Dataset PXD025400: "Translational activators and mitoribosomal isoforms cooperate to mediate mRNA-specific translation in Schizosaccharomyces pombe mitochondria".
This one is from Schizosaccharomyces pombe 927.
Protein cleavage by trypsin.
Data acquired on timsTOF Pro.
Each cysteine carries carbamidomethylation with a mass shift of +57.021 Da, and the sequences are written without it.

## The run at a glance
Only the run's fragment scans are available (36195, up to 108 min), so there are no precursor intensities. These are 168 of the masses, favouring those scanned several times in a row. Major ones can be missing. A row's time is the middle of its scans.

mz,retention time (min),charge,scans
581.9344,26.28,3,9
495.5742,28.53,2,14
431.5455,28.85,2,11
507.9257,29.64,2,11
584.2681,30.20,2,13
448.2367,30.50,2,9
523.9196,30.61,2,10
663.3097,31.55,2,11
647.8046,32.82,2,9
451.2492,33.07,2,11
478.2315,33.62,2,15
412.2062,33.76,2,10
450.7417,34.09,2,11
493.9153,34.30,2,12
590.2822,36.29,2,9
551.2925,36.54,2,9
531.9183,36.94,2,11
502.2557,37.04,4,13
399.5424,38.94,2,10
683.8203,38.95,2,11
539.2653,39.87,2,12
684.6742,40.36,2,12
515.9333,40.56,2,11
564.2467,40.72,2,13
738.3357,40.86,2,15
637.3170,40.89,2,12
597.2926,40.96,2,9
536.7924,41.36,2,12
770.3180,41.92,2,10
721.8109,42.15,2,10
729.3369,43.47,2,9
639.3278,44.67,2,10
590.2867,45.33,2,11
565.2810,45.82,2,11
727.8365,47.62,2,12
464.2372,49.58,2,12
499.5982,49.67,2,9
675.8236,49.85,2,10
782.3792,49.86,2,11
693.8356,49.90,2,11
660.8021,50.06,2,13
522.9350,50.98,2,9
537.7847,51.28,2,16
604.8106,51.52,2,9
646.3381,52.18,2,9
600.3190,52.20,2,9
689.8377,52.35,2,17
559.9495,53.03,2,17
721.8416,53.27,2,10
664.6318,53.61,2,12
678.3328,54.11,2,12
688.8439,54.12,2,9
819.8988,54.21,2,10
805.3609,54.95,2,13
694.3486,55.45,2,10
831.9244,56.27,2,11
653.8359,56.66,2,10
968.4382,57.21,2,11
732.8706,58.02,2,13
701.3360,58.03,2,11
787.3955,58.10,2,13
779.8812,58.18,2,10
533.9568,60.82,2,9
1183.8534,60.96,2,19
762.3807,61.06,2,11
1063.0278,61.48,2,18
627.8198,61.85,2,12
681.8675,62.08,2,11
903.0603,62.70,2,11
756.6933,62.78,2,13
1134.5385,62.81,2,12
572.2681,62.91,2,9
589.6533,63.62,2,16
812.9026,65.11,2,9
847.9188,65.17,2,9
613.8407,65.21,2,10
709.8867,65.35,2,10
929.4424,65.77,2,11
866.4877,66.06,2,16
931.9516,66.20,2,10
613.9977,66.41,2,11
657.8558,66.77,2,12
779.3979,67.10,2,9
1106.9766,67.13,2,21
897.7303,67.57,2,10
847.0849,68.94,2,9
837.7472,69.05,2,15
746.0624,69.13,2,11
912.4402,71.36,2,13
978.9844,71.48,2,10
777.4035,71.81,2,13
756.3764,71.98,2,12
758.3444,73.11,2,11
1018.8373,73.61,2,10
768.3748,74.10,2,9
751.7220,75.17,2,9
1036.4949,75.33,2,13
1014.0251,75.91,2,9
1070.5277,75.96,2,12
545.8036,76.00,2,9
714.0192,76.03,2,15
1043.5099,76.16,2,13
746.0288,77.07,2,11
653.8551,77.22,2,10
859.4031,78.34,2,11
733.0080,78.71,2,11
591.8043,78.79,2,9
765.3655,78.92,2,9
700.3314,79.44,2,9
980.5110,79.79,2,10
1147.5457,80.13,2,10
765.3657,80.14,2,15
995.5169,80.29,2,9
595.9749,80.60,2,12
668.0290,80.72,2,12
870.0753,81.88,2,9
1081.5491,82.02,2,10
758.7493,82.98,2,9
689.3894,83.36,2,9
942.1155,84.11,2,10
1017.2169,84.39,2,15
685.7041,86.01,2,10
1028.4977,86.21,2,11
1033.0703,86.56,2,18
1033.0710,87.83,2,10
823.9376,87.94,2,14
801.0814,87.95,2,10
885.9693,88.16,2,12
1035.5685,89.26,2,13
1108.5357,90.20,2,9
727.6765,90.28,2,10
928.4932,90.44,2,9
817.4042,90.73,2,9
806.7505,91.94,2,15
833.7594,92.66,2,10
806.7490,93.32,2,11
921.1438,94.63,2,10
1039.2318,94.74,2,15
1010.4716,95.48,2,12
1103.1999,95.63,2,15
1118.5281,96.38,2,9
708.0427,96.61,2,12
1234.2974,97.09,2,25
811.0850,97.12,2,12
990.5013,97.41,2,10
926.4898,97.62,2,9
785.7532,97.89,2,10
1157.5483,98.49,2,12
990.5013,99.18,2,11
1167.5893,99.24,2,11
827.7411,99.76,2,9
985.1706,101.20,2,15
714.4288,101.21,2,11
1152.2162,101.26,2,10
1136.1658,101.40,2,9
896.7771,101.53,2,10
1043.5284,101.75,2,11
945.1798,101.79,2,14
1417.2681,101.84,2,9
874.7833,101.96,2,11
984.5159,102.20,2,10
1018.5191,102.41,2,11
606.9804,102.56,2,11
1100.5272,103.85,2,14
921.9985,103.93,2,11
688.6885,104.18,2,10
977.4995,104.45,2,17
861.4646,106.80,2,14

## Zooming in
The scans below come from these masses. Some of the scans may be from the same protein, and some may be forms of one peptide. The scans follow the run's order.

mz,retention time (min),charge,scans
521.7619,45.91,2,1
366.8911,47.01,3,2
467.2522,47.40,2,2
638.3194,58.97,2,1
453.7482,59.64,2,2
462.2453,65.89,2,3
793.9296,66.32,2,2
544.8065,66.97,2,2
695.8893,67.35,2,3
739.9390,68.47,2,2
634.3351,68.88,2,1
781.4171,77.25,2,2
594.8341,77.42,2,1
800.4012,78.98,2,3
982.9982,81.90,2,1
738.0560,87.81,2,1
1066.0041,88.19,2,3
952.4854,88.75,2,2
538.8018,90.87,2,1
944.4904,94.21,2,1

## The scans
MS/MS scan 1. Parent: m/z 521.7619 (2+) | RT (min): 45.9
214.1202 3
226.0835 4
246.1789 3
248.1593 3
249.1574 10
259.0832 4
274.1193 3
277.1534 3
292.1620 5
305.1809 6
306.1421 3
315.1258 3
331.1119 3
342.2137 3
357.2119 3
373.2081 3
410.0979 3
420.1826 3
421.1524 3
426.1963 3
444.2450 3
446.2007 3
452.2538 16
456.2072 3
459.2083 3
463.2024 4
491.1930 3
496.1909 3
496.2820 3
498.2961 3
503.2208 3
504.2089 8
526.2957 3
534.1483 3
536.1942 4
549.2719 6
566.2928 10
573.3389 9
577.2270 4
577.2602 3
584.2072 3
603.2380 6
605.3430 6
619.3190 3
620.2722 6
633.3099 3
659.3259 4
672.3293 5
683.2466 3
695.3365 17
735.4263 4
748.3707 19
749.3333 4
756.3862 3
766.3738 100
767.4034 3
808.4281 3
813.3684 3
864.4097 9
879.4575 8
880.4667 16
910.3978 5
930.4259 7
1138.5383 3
Ion assignments: 248.1593 y2, 249.1574 a2, 277.1534 b2, 305.1809 y3, 306.1421 internal FGT, 452.2538 y4, 549.2719 y5-17, 566.2928 y5, 695.3365 y6, 748.3707 y7-18, 766.3738 y7, 879.4575 y8
Likeliest peptide: YIAENFGTK
Conf.: 99%
Protein: Enolase 1-1 (eno101, P40370)

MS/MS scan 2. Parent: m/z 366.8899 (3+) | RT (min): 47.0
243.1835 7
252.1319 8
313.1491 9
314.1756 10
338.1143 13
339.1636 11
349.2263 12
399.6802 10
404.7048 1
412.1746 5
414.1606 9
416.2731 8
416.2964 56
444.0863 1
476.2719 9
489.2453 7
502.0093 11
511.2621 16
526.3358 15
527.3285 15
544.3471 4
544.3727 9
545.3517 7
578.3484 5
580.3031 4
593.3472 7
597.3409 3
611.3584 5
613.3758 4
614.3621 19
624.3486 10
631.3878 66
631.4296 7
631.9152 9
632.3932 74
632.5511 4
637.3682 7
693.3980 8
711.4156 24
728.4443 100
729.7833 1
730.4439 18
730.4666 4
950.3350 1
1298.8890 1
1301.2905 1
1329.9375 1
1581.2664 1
Ion assignments: 313.1491 internal PSQ, 416.2964 y3, 527.3285 y4-17, 544.3471 y4, 613.3758 y5-18, 614.3621 y5-17, 631.3878 y5, 711.4156 y6-17, 728.4443 y6
Likeliest peptide: SIGLPSQIKR
Conf.: 90%
Protein: Metaxin-1 (mtx1, Q9HE00)

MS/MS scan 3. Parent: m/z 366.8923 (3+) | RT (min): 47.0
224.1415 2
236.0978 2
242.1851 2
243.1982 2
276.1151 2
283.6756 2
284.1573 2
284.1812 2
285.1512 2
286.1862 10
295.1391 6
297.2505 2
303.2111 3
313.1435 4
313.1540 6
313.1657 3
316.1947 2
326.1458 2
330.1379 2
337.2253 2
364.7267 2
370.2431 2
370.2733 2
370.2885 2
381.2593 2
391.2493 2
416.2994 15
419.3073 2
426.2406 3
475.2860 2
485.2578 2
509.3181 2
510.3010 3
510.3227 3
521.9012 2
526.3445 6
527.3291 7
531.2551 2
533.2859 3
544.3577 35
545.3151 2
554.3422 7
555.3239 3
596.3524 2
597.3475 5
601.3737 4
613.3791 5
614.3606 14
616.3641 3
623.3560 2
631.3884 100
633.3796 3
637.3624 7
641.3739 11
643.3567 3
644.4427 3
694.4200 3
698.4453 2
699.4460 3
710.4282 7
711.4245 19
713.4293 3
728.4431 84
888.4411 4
The same precursor as scan 2 and at about the same time. The peaks in common include that scan's y3, y4, y5 and y6.
Ion assignments: 242.1851 internal IK, 286.1862 y2-17, 295.1391 internal PSQ-18, 303.2111 y2, 313.1540 internal PSQ, 316.1947 y5^2, 364.7267 y6^2, 370.2431 internal QIK, 416.2994 y3, 526.3445 y4-18, 527.3291 y4-17, 544.3577 y4, 555.3239 b6, 613.3791 y5-18, 614.3606 y5-17, 631.3884 y5, 710.4282 y6-18, 711.4245 y6-17, 728.4431 y6
Likeliest peptide: SIGLPSQIKR
Conf.: 99%
Protein: Metaxin-1 (mtx1, Q9HE00)

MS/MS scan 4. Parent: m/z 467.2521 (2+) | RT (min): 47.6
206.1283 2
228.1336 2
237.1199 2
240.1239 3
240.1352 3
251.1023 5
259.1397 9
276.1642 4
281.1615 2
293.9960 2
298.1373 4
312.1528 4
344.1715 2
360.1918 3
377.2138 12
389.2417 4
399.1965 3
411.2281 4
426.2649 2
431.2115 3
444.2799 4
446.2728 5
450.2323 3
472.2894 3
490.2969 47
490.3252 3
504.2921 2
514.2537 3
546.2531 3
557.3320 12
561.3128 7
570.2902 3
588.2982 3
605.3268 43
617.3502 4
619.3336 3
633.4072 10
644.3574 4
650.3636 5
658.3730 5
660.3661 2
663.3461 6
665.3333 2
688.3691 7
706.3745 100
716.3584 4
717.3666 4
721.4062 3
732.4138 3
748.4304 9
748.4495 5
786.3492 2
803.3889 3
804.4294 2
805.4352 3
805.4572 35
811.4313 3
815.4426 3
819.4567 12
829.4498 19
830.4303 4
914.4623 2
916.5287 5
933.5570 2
Ion assignments: 228.1336 b2, 259.1397 y2-17, 276.1642 y2, 312.1528 b3-17, 360.1918 y3-17, 377.2138 y3, 431.2115 internal TDLT, 472.2894 y4-18, 490.2969 y4, 588.2982 y5-17, 605.3268 y5, 688.3691 y6-18, 706.3745 y6, 819.4567 y7
Likeliest peptide: NLTDLTTR
Conf.: 99%
Protein: Metaxin-1 (mtx1, Q9HE00)

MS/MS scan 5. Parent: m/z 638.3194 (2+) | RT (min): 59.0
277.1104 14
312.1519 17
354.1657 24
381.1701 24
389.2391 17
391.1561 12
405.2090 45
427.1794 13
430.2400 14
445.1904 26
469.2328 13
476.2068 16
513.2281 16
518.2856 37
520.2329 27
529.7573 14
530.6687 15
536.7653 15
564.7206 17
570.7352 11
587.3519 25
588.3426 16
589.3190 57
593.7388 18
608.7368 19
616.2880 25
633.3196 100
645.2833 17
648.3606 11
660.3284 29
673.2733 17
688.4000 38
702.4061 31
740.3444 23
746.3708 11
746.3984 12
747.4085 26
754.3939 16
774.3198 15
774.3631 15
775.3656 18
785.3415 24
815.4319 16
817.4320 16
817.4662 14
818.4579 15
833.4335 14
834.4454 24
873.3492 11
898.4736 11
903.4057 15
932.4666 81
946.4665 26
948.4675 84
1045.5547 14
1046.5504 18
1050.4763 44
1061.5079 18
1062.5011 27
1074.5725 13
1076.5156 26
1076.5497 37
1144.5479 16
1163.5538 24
Ion assignments: 312.1519 b3-18, 389.2391 y3, 518.2856 y4, 589.3190 y5, 702.4061 y6, 740.3444 b7-18, 817.4320 y7, 946.4665 y8, 1061.5079 y9, 1144.5479 y10-18
Likeliest peptide: LTDEDIAEIEK
Conf.: 99%
Protein: Presequence protease, mitochondrial (cym1, O42908)
Looks chimeric with: ILFENPDEATK (2+, m/z 638.83): 774.3631 y7, 903.4057 y8, 1050.4763 y9, 1163.5538 y10

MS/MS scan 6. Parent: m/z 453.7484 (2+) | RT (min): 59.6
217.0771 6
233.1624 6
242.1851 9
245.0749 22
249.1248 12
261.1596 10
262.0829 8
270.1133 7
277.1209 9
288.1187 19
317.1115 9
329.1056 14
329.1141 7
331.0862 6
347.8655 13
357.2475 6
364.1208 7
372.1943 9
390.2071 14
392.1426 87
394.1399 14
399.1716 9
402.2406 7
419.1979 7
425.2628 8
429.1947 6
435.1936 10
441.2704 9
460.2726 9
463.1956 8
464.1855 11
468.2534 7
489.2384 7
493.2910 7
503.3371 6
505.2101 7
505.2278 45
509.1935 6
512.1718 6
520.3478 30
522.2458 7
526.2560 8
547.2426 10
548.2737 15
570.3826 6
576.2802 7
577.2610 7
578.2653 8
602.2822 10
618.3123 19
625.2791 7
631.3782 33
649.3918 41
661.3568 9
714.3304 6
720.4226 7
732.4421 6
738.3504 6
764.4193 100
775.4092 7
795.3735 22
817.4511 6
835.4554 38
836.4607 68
Ion assignments: 242.1851 y2-18, 392.1426 internal DEF, 505.2278 internal DEFL, 520.3478 y4, 631.3782 y5-18, 649.3918 y5, 764.4193 y6, 817.4511 y7-18, 835.4554 y7
Likeliest peptide: AADEFLLK
Conf.: 99%
Protein: Enolase 1-1 (eno101, P40370)

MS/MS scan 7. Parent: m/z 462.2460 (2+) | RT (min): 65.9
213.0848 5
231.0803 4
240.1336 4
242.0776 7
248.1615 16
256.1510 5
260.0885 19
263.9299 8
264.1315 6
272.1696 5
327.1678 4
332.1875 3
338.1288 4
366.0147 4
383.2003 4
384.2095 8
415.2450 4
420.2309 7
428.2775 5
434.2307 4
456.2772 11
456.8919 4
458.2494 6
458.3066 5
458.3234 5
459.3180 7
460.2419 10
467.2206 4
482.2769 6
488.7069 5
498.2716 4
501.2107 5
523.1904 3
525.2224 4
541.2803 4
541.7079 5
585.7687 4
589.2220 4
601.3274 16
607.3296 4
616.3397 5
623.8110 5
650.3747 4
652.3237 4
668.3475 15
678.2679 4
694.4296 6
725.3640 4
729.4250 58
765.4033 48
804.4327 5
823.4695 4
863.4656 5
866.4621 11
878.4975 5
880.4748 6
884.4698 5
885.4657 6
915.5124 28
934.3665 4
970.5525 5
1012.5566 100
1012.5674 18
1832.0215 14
Ion assignments: nothing assigned
Likeliest peptide: unknown

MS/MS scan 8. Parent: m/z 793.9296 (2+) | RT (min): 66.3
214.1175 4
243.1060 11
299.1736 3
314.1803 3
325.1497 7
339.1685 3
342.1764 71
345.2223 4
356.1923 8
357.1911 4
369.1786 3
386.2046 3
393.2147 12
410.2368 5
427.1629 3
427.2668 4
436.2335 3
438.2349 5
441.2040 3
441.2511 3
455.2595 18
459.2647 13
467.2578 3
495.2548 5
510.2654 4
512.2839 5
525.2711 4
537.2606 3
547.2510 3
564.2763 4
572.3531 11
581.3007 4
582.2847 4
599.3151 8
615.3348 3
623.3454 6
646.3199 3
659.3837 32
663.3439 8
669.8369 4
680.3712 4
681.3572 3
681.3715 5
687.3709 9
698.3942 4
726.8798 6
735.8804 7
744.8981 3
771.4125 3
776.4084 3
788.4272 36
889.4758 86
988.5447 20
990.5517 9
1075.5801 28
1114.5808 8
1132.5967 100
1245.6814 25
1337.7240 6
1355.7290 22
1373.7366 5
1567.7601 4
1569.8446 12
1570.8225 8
Ion assignments: 214.1175 b2, 299.1736 internal QIG, 314.1803 a3, 325.1497 b3-17, 342.1764 b3, 345.2223 y3, 356.1923 internal NQI, 386.2046 y7-17^2, 427.2668 a4, 436.2335 y8-18^2, 438.2349 b4-17, 455.2595 b4, 459.2647 y4, 495.2548 b5-17, 512.2839 b5, 572.3531 y5, 581.3007 b6-18, 582.2847 b6-17, 599.3151 b6, 623.3454 y12^2, 659.3837 y6, 680.3712 b7-18, 681.3572 b7-17, 687.3709 y13^2, 698.3942 b7, 735.8804 y14-17^2, 788.4272 y7, 889.4758 y8, 988.5447 y9, 1075.5801 y10, 1114.5808 y11-18, 1132.5967 y11, 1245.6814 y12, 1355.7290 y13-18, 1373.7366 y13
Likeliest peptide: VNQIGSVTESLNAVR
Conf.: 98%
Protein: Enolase 1-1 (eno101, P40370)

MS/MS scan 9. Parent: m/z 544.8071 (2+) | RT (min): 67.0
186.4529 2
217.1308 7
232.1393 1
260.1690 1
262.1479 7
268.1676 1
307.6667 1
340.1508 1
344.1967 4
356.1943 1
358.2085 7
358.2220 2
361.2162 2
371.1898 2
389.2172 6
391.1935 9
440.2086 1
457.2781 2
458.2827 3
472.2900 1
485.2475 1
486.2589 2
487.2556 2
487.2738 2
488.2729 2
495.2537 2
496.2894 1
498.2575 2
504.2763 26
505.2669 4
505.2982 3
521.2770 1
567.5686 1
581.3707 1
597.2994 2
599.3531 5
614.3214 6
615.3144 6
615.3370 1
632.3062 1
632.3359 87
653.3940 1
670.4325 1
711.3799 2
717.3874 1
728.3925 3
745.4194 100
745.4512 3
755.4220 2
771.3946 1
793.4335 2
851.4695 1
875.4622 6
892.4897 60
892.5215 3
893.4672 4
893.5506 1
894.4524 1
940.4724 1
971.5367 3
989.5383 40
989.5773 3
Ion assignments: 262.1479 y2, 307.6667 y5-18^2, 344.1967 b3, 371.1898 internal QIE, 389.2172 internal FIQ, 391.1935 y3, 457.2781 b4, 487.2556 y4-17, 504.2763 y4, 599.3531 internal PFIQI, 614.3214 y5-18, 615.3144 y5-17, 632.3359 y5, 728.3925 y6-17, 745.4194 y6, 875.4622 y7-17, 892.4897 y7, 971.5367 y8-18, 989.5383 y8
Likeliest peptide: VPFIQIESR
Conf.: 99%
Protein: Metaxin-1 (mtx1, Q9HE00)

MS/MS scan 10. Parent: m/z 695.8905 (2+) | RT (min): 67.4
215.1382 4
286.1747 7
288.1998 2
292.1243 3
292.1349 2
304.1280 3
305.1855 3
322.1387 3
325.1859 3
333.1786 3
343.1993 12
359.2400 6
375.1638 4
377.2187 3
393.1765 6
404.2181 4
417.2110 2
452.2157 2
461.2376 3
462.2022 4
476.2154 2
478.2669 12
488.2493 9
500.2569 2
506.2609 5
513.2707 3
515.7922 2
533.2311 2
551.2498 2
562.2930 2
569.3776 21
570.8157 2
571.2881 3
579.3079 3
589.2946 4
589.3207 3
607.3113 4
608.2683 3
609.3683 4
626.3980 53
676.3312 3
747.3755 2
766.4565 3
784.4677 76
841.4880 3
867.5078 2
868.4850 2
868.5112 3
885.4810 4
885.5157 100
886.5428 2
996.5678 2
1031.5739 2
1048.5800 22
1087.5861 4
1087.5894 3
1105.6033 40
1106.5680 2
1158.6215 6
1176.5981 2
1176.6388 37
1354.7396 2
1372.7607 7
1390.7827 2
Ion assignments: 215.1382 b2, 286.1747 b3, 288.1998 y2, 304.1280 internal GYT-18, 322.1387 internal GYT, 325.1859 b4-18, 343.1993 b4, 359.2400 y3, 393.1765 internal AGYT, 478.2669 a5, 488.2493 b5-18, 506.2609 b5, 515.7922 y10-18^2, 569.3776 y5, 589.2946 b6-18, 607.3113 b6, 609.3683 y6-17, 626.3980 y6, 676.3312 b7-18, 766.4565 y8-18, 784.4677 y8, 867.5078 y9-18, 868.4850 y9-17, 885.5157 y9, 1048.5800 y10, 1087.5894 y11-18, 1105.6033 y11, 1158.6215 y12-18, 1176.6388 y12
Likeliest peptide: TLAGYTSAGPIALR
Conf.: 99%
Protein: Metaxin-1 (mtx1, Q9HE00)

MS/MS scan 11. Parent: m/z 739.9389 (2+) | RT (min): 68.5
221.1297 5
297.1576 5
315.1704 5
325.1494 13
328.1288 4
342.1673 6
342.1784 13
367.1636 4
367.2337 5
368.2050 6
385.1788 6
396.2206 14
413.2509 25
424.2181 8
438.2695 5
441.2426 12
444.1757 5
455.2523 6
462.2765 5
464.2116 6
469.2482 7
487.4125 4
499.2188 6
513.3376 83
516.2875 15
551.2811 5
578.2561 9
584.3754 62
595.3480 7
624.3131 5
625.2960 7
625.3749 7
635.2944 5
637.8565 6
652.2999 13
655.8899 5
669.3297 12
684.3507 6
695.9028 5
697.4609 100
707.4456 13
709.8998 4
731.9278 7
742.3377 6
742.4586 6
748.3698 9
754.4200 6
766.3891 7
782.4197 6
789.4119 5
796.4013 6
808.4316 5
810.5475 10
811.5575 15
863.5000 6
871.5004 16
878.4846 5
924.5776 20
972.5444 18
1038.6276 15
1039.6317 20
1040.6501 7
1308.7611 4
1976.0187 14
Ion assignments: 325.1494 b4-17, 342.1784 b4, 367.2337 internal PAVV, 413.2509 a5, 424.2181 b5-17, 441.2426 b5, 513.3376 y5, 584.3754 y6, 652.2999 b7-17, 669.3297 b7, 695.9028 y14-17^2, 697.4609 y7, 754.4200 a8, 782.4197 b8, 810.5475 y8, 878.4846 b9-17, 924.5776 y9, 1038.6276 y10, 1039.6317 y10 isotope, 1308.7611 y13
Likeliest peptide: AVGNVNNIIAPAVVK
Conf.: 99%
Protein: Enolase 1-1 (eno101, P40370)

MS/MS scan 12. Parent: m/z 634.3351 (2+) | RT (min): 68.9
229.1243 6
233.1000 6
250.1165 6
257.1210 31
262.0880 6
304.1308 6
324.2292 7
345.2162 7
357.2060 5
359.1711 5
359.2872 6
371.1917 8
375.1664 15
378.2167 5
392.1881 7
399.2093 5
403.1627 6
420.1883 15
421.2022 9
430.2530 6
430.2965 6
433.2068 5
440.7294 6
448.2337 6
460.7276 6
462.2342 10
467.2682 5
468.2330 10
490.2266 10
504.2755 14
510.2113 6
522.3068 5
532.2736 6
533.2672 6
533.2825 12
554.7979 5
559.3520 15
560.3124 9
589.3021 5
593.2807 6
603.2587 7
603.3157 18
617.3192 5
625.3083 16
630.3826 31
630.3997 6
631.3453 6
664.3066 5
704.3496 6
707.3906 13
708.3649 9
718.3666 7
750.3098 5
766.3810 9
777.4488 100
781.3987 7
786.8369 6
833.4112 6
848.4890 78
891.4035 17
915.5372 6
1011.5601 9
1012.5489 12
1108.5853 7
Ion assignments: 257.1210 b3, 403.1627 b4-17, 420.1883 b4, 430.2965 y4, 554.7979 y10-17^2, 559.3520 y5, 630.3826 y6, 777.4488 y7, 848.4890 y8, 891.4035 b9-18, 1011.5601 y9, 1108.5853 y10-17
Likeliest peptide: AANYAFAEAIVK
Conf.: 99%
Protein: Alpha,alpha-trehalose-phosphate synthase [UDP-forming] (tps1, P40387)

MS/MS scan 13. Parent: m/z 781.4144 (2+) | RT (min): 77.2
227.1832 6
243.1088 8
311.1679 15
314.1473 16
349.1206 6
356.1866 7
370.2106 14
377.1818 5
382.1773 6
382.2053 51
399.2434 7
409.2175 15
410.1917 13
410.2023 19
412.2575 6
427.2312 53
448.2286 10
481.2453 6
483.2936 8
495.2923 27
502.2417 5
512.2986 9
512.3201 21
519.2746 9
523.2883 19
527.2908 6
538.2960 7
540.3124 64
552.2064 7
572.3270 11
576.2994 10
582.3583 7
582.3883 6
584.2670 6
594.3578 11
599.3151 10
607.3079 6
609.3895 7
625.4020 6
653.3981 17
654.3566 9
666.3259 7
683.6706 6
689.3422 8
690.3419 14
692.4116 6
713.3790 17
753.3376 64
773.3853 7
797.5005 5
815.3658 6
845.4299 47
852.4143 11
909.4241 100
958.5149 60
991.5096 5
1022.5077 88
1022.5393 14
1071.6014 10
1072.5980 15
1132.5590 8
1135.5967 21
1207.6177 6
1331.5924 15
Ion assignments: 243.1088 internal GAN, 314.1473 internal GANA, 356.1866 b4, 370.2106 internal ANAI, 409.2175 b5-18, 410.2023 b5-17, 412.2575 internal NAIL, 427.2312 b5, 448.2286 y3, 502.2417 y4-17, 512.3201 a6, 519.2746 y4, 523.2883 b6-17, 540.3124 b6, 625.4020 a7, 653.3981 b7, 689.3422 y6-64, 692.4116 b8-18, 753.3376 y6, 845.4299 y8-64, 852.4143 y7, 909.4241 y8, 958.5149 y9-64, 1022.5077 y9, 1071.6014 y10-64, 1135.5967 y10
Likeliest peptide: LGANAILGVSM(+15.99)AICR
Conf.: 99%
Protein: Enolase 1-1 (eno101, P40370)

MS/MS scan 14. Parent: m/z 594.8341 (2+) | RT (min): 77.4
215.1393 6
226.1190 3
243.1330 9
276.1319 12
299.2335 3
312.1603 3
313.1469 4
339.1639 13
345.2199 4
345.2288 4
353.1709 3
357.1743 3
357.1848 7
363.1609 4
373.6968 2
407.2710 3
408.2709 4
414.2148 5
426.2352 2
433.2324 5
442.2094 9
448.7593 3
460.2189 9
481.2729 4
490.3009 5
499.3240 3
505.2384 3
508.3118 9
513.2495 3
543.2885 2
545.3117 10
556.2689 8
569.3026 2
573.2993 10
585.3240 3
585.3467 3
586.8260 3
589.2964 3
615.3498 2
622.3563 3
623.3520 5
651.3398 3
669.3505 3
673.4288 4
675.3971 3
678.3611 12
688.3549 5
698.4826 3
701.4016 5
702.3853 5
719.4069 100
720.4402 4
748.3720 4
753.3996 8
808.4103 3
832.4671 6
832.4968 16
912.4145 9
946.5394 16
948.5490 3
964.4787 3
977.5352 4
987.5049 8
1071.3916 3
Ion assignments: 215.1393 a2, 243.1330 b2, 339.1639 b3-18, 357.1743 b3, 407.2710 y3, 426.2352 internal LPNT, 460.2189 internal PNTF, 490.3009 y4-18, 508.3118 y4, 573.2993 internal PNTFL, 622.3563 y5, 701.4016 y6-18, 702.3853 y6-17, 719.4069 y6, 832.4968 y7, 946.5394 y8
Likeliest peptide: ELNLPNTFLK
Conf.: 99%
Protein: Presequence protease, mitochondrial (cym1, O42908)

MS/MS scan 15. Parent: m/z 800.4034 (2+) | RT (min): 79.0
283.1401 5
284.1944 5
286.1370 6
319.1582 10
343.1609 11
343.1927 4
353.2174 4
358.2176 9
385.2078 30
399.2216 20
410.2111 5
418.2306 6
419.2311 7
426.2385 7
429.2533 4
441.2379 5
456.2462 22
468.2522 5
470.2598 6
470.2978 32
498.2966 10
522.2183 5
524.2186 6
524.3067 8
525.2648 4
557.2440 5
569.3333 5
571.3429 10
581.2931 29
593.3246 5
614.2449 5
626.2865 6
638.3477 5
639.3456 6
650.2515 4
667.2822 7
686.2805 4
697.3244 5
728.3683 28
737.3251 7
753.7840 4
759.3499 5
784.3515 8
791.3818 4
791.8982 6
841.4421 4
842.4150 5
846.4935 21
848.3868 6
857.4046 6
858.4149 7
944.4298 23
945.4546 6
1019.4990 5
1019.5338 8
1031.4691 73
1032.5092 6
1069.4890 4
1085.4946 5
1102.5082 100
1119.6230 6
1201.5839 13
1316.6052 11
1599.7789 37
Ion assignments: 284.1944 b3, 319.1582 y3, 385.2078 internal GLDV, 399.2216 b4, 410.2111 internal FYV, 418.2306 y4, 470.2978 a5, 498.2966 b5, 569.3333 b6, 581.2931 y5, 638.3477 b7-18, 728.3683 y6, 791.3818 precursor-18^2, 791.8982 precursor-17^2, 857.4046 y7, 944.4298 y8, 1019.4990 b10, 1031.4691 y9, 1085.4946 y10-17, 1102.5082 y10, 1201.5839 y11, 1316.6052 y12
Likeliest peptide: IGLDVASSEFYVDGK
Conf.: 99%
Protein: Enolase 1-1 (eno101, P40370)

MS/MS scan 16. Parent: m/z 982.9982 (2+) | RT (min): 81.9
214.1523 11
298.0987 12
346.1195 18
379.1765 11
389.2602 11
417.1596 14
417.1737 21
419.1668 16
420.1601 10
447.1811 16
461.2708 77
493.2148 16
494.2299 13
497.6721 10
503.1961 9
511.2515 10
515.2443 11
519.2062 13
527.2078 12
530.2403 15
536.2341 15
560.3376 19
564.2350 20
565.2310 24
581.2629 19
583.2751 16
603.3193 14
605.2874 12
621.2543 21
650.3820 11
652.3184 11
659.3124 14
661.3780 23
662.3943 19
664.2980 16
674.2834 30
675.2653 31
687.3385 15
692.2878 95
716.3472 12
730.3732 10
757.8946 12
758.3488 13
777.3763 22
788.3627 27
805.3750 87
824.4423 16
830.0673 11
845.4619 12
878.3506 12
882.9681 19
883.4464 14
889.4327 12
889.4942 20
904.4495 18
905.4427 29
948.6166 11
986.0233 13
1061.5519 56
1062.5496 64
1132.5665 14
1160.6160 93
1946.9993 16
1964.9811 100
Ion assignments: 417.1596 b4, 461.2708 y4, 536.2341 a5, 560.3376 y5, 564.2350 b5, 661.3780 y6, 664.2980 a6, 674.2834 b6-18, 675.2653 b6-17, 692.2878 b6, 777.3763 a7, 805.3750 b7, 882.9681 y16^2, 889.4942 y8, 904.4495 b8, 1061.5519 y10, 1062.5496 y10 isotope, 1160.6160 y11, 1964.9811 precursor
Likeliest peptide: AETDFQIVGDDLTVTNVK
Conf.: 99%
Protein: Enolase 1-1 (eno101, P40370)

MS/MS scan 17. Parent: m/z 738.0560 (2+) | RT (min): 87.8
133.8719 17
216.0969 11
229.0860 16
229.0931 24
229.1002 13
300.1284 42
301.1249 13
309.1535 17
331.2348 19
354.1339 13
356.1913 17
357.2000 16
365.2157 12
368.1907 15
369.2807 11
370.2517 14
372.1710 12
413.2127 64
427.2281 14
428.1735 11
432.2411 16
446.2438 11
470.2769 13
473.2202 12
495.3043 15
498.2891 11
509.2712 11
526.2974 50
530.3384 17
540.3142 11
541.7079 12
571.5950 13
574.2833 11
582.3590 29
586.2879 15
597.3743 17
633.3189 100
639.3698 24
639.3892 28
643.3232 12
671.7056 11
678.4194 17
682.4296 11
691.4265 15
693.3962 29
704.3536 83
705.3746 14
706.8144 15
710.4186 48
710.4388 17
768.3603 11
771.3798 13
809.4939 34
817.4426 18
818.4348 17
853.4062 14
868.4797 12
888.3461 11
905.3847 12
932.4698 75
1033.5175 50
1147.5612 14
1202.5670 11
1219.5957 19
Ion assignments: nothing assigned
Likeliest peptide: unidentified

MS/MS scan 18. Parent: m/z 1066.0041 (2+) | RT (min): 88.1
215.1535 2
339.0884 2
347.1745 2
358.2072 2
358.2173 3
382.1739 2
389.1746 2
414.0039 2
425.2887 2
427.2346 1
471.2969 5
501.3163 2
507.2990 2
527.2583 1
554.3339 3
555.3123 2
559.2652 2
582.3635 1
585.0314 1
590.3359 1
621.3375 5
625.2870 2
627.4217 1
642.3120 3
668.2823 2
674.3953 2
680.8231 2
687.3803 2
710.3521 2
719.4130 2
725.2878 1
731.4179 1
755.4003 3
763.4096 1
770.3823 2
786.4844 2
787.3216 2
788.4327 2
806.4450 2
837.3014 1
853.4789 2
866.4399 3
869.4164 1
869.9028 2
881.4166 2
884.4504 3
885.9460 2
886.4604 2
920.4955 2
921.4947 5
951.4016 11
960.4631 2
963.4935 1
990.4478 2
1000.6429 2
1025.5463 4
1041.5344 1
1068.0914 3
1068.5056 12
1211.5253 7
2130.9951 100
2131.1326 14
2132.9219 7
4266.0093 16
Ion assignments: 358.2173 b3, 471.2969 b4, 554.3339 b5-18, 668.2823 y5, 719.4130 b6, 788.4327 b7-18, 806.4450 b7, 920.4955 b8, 951.4016 y8, 1211.5253 y10, 2130.9951 precursor
Likeliest peptide: FPLITFSNPYPGENEDYK
Conf.: 90%
Protein: Metaxin-1 (mtx1, Q9HE00)

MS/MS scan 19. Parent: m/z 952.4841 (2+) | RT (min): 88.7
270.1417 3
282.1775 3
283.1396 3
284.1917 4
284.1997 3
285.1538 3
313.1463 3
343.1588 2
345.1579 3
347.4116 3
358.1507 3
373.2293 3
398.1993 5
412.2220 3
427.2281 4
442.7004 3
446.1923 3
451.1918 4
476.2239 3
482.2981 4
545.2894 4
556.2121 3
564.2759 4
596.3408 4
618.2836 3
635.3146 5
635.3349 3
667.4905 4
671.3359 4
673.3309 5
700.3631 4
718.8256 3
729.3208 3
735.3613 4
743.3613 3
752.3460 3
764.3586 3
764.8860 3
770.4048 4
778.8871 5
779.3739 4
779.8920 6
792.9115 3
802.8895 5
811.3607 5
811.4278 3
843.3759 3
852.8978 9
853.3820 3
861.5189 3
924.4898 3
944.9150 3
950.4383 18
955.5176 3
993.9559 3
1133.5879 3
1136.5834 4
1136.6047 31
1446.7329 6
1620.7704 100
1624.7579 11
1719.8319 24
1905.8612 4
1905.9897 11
Ion assignments: 284.1997 b3, 451.1918 y3, 564.2759 y4, 596.3408 b7, 618.2836 y5-17, 635.3146 y5, 700.3631 y6-64, 764.3586 y6, 950.4383 y7, 1620.7704 y15, 1719.8319 y16
Likeliest peptide: AIVPSGASTGIWEALEM(+15.99)R
Conf.: 90%
Protein: Enolase 1-1 (eno101, P40370)

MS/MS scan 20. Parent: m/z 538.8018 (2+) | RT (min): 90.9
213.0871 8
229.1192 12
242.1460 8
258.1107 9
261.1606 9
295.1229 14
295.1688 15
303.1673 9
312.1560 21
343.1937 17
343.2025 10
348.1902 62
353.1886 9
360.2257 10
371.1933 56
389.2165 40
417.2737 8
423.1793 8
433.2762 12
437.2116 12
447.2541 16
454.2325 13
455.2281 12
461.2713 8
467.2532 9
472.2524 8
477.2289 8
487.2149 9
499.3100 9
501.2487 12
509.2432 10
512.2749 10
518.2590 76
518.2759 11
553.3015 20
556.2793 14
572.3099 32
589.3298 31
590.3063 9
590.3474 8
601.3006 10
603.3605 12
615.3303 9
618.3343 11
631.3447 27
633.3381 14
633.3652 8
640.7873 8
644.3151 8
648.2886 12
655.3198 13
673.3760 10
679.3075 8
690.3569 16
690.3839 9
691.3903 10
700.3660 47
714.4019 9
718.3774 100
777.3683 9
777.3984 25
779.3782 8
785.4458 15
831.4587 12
Ion assignments: nothing assigned
Likeliest peptide: no peptide assigned

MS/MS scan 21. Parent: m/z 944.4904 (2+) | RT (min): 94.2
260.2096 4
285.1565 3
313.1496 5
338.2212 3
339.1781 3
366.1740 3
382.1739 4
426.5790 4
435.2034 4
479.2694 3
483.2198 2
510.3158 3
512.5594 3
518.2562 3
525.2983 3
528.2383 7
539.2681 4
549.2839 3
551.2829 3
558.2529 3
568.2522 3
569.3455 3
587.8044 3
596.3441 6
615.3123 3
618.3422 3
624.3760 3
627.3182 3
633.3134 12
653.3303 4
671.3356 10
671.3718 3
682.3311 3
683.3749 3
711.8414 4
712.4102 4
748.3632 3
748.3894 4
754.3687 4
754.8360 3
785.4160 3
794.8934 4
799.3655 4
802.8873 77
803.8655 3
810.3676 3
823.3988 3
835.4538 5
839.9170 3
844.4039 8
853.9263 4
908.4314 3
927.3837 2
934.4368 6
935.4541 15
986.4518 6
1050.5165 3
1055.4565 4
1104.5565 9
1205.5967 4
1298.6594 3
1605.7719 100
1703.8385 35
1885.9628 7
Against scan 19, this peptide measures about 15.99 Da lighter. The peaks in common include that scan's b7. Moved by the same mass: scan 19's y3 to 435.2034, y6 to 748.3632, y7 to 934.4368, y16 to 1703.8385.
Ion assignments: 313.1496 internal PSGA, 435.2034 y3, 525.2983 b6, 596.3441 b7, 682.3311 y12^2, 683.3749 b8, 748.3632 y6, 754.3687 y14^2, 802.8873 y15^2, 934.4368 y7, 1104.5565 y9, 1205.5967 y10, 1703.8385 y16
Likeliest peptide: AIVPSGASTGIWEALEMR
Conf.: 99%
Protein: Enolase 1-1 (eno101, P40370)

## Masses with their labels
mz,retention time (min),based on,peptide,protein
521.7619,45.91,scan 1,YIAENFGTK,eno101
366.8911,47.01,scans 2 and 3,SIGLPSQIKR,mtx1
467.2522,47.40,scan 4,NLTDLTTR,mtx1
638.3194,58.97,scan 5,LTDEDIAEIEK,cym1
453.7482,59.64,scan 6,AADEFLLK,eno101
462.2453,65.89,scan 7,unassigned,-
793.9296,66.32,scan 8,VNQIGSVTESLNAVR,eno101
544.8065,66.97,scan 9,VPFIQIESR,mtx1
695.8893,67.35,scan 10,TLAGYTSAGPIALR,mtx1
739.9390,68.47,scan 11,AVGNVNNIIAPAVVK,eno101
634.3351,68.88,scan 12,AANYAFAEAIVK,tps1
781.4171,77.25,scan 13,LGANAILGVSM(+15.99)AICR,eno101
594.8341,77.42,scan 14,ELNLPNTFLK,cym1
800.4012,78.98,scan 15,IGLDVASSEFYVDGK,eno101
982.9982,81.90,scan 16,AETDFQIVGDDLTVTNVK,eno101
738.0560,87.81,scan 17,unassigned,-
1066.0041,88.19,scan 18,FPLITFSNPYPGENEDYK,mtx1
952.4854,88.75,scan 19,AIVPSGASTGIWEALEM(+15.99)R,eno101
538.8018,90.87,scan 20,unassigned,-
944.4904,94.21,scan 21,AIVPSGASTGIWEALEMR,eno101

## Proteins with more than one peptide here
- Scans 1, 6, 8, 11, 13, 15, 16, 19 and 21: 8 peptides of Enolase 1-1 (eno101, P40370). These scans cover residues 33-50, 65-79, 89-96, 106-120, 133-141, 243-257, 311-328 and 346-360 of its 439 residues.
- Scans 2, 3, 4, 9, 10 and 18: 5 peptides of Metaxin-1 (mtx1, Q9HE00). These scans cover residues 18-35, 87-95, 163-172, 248-255 and 258-271 of its 271 residues.
- Scans 5 and 14: 2 peptides of Presequence protease, mitochondrial (cym1, O42908). These scans cover residues 278-287 and 513-523 of its 992 residues.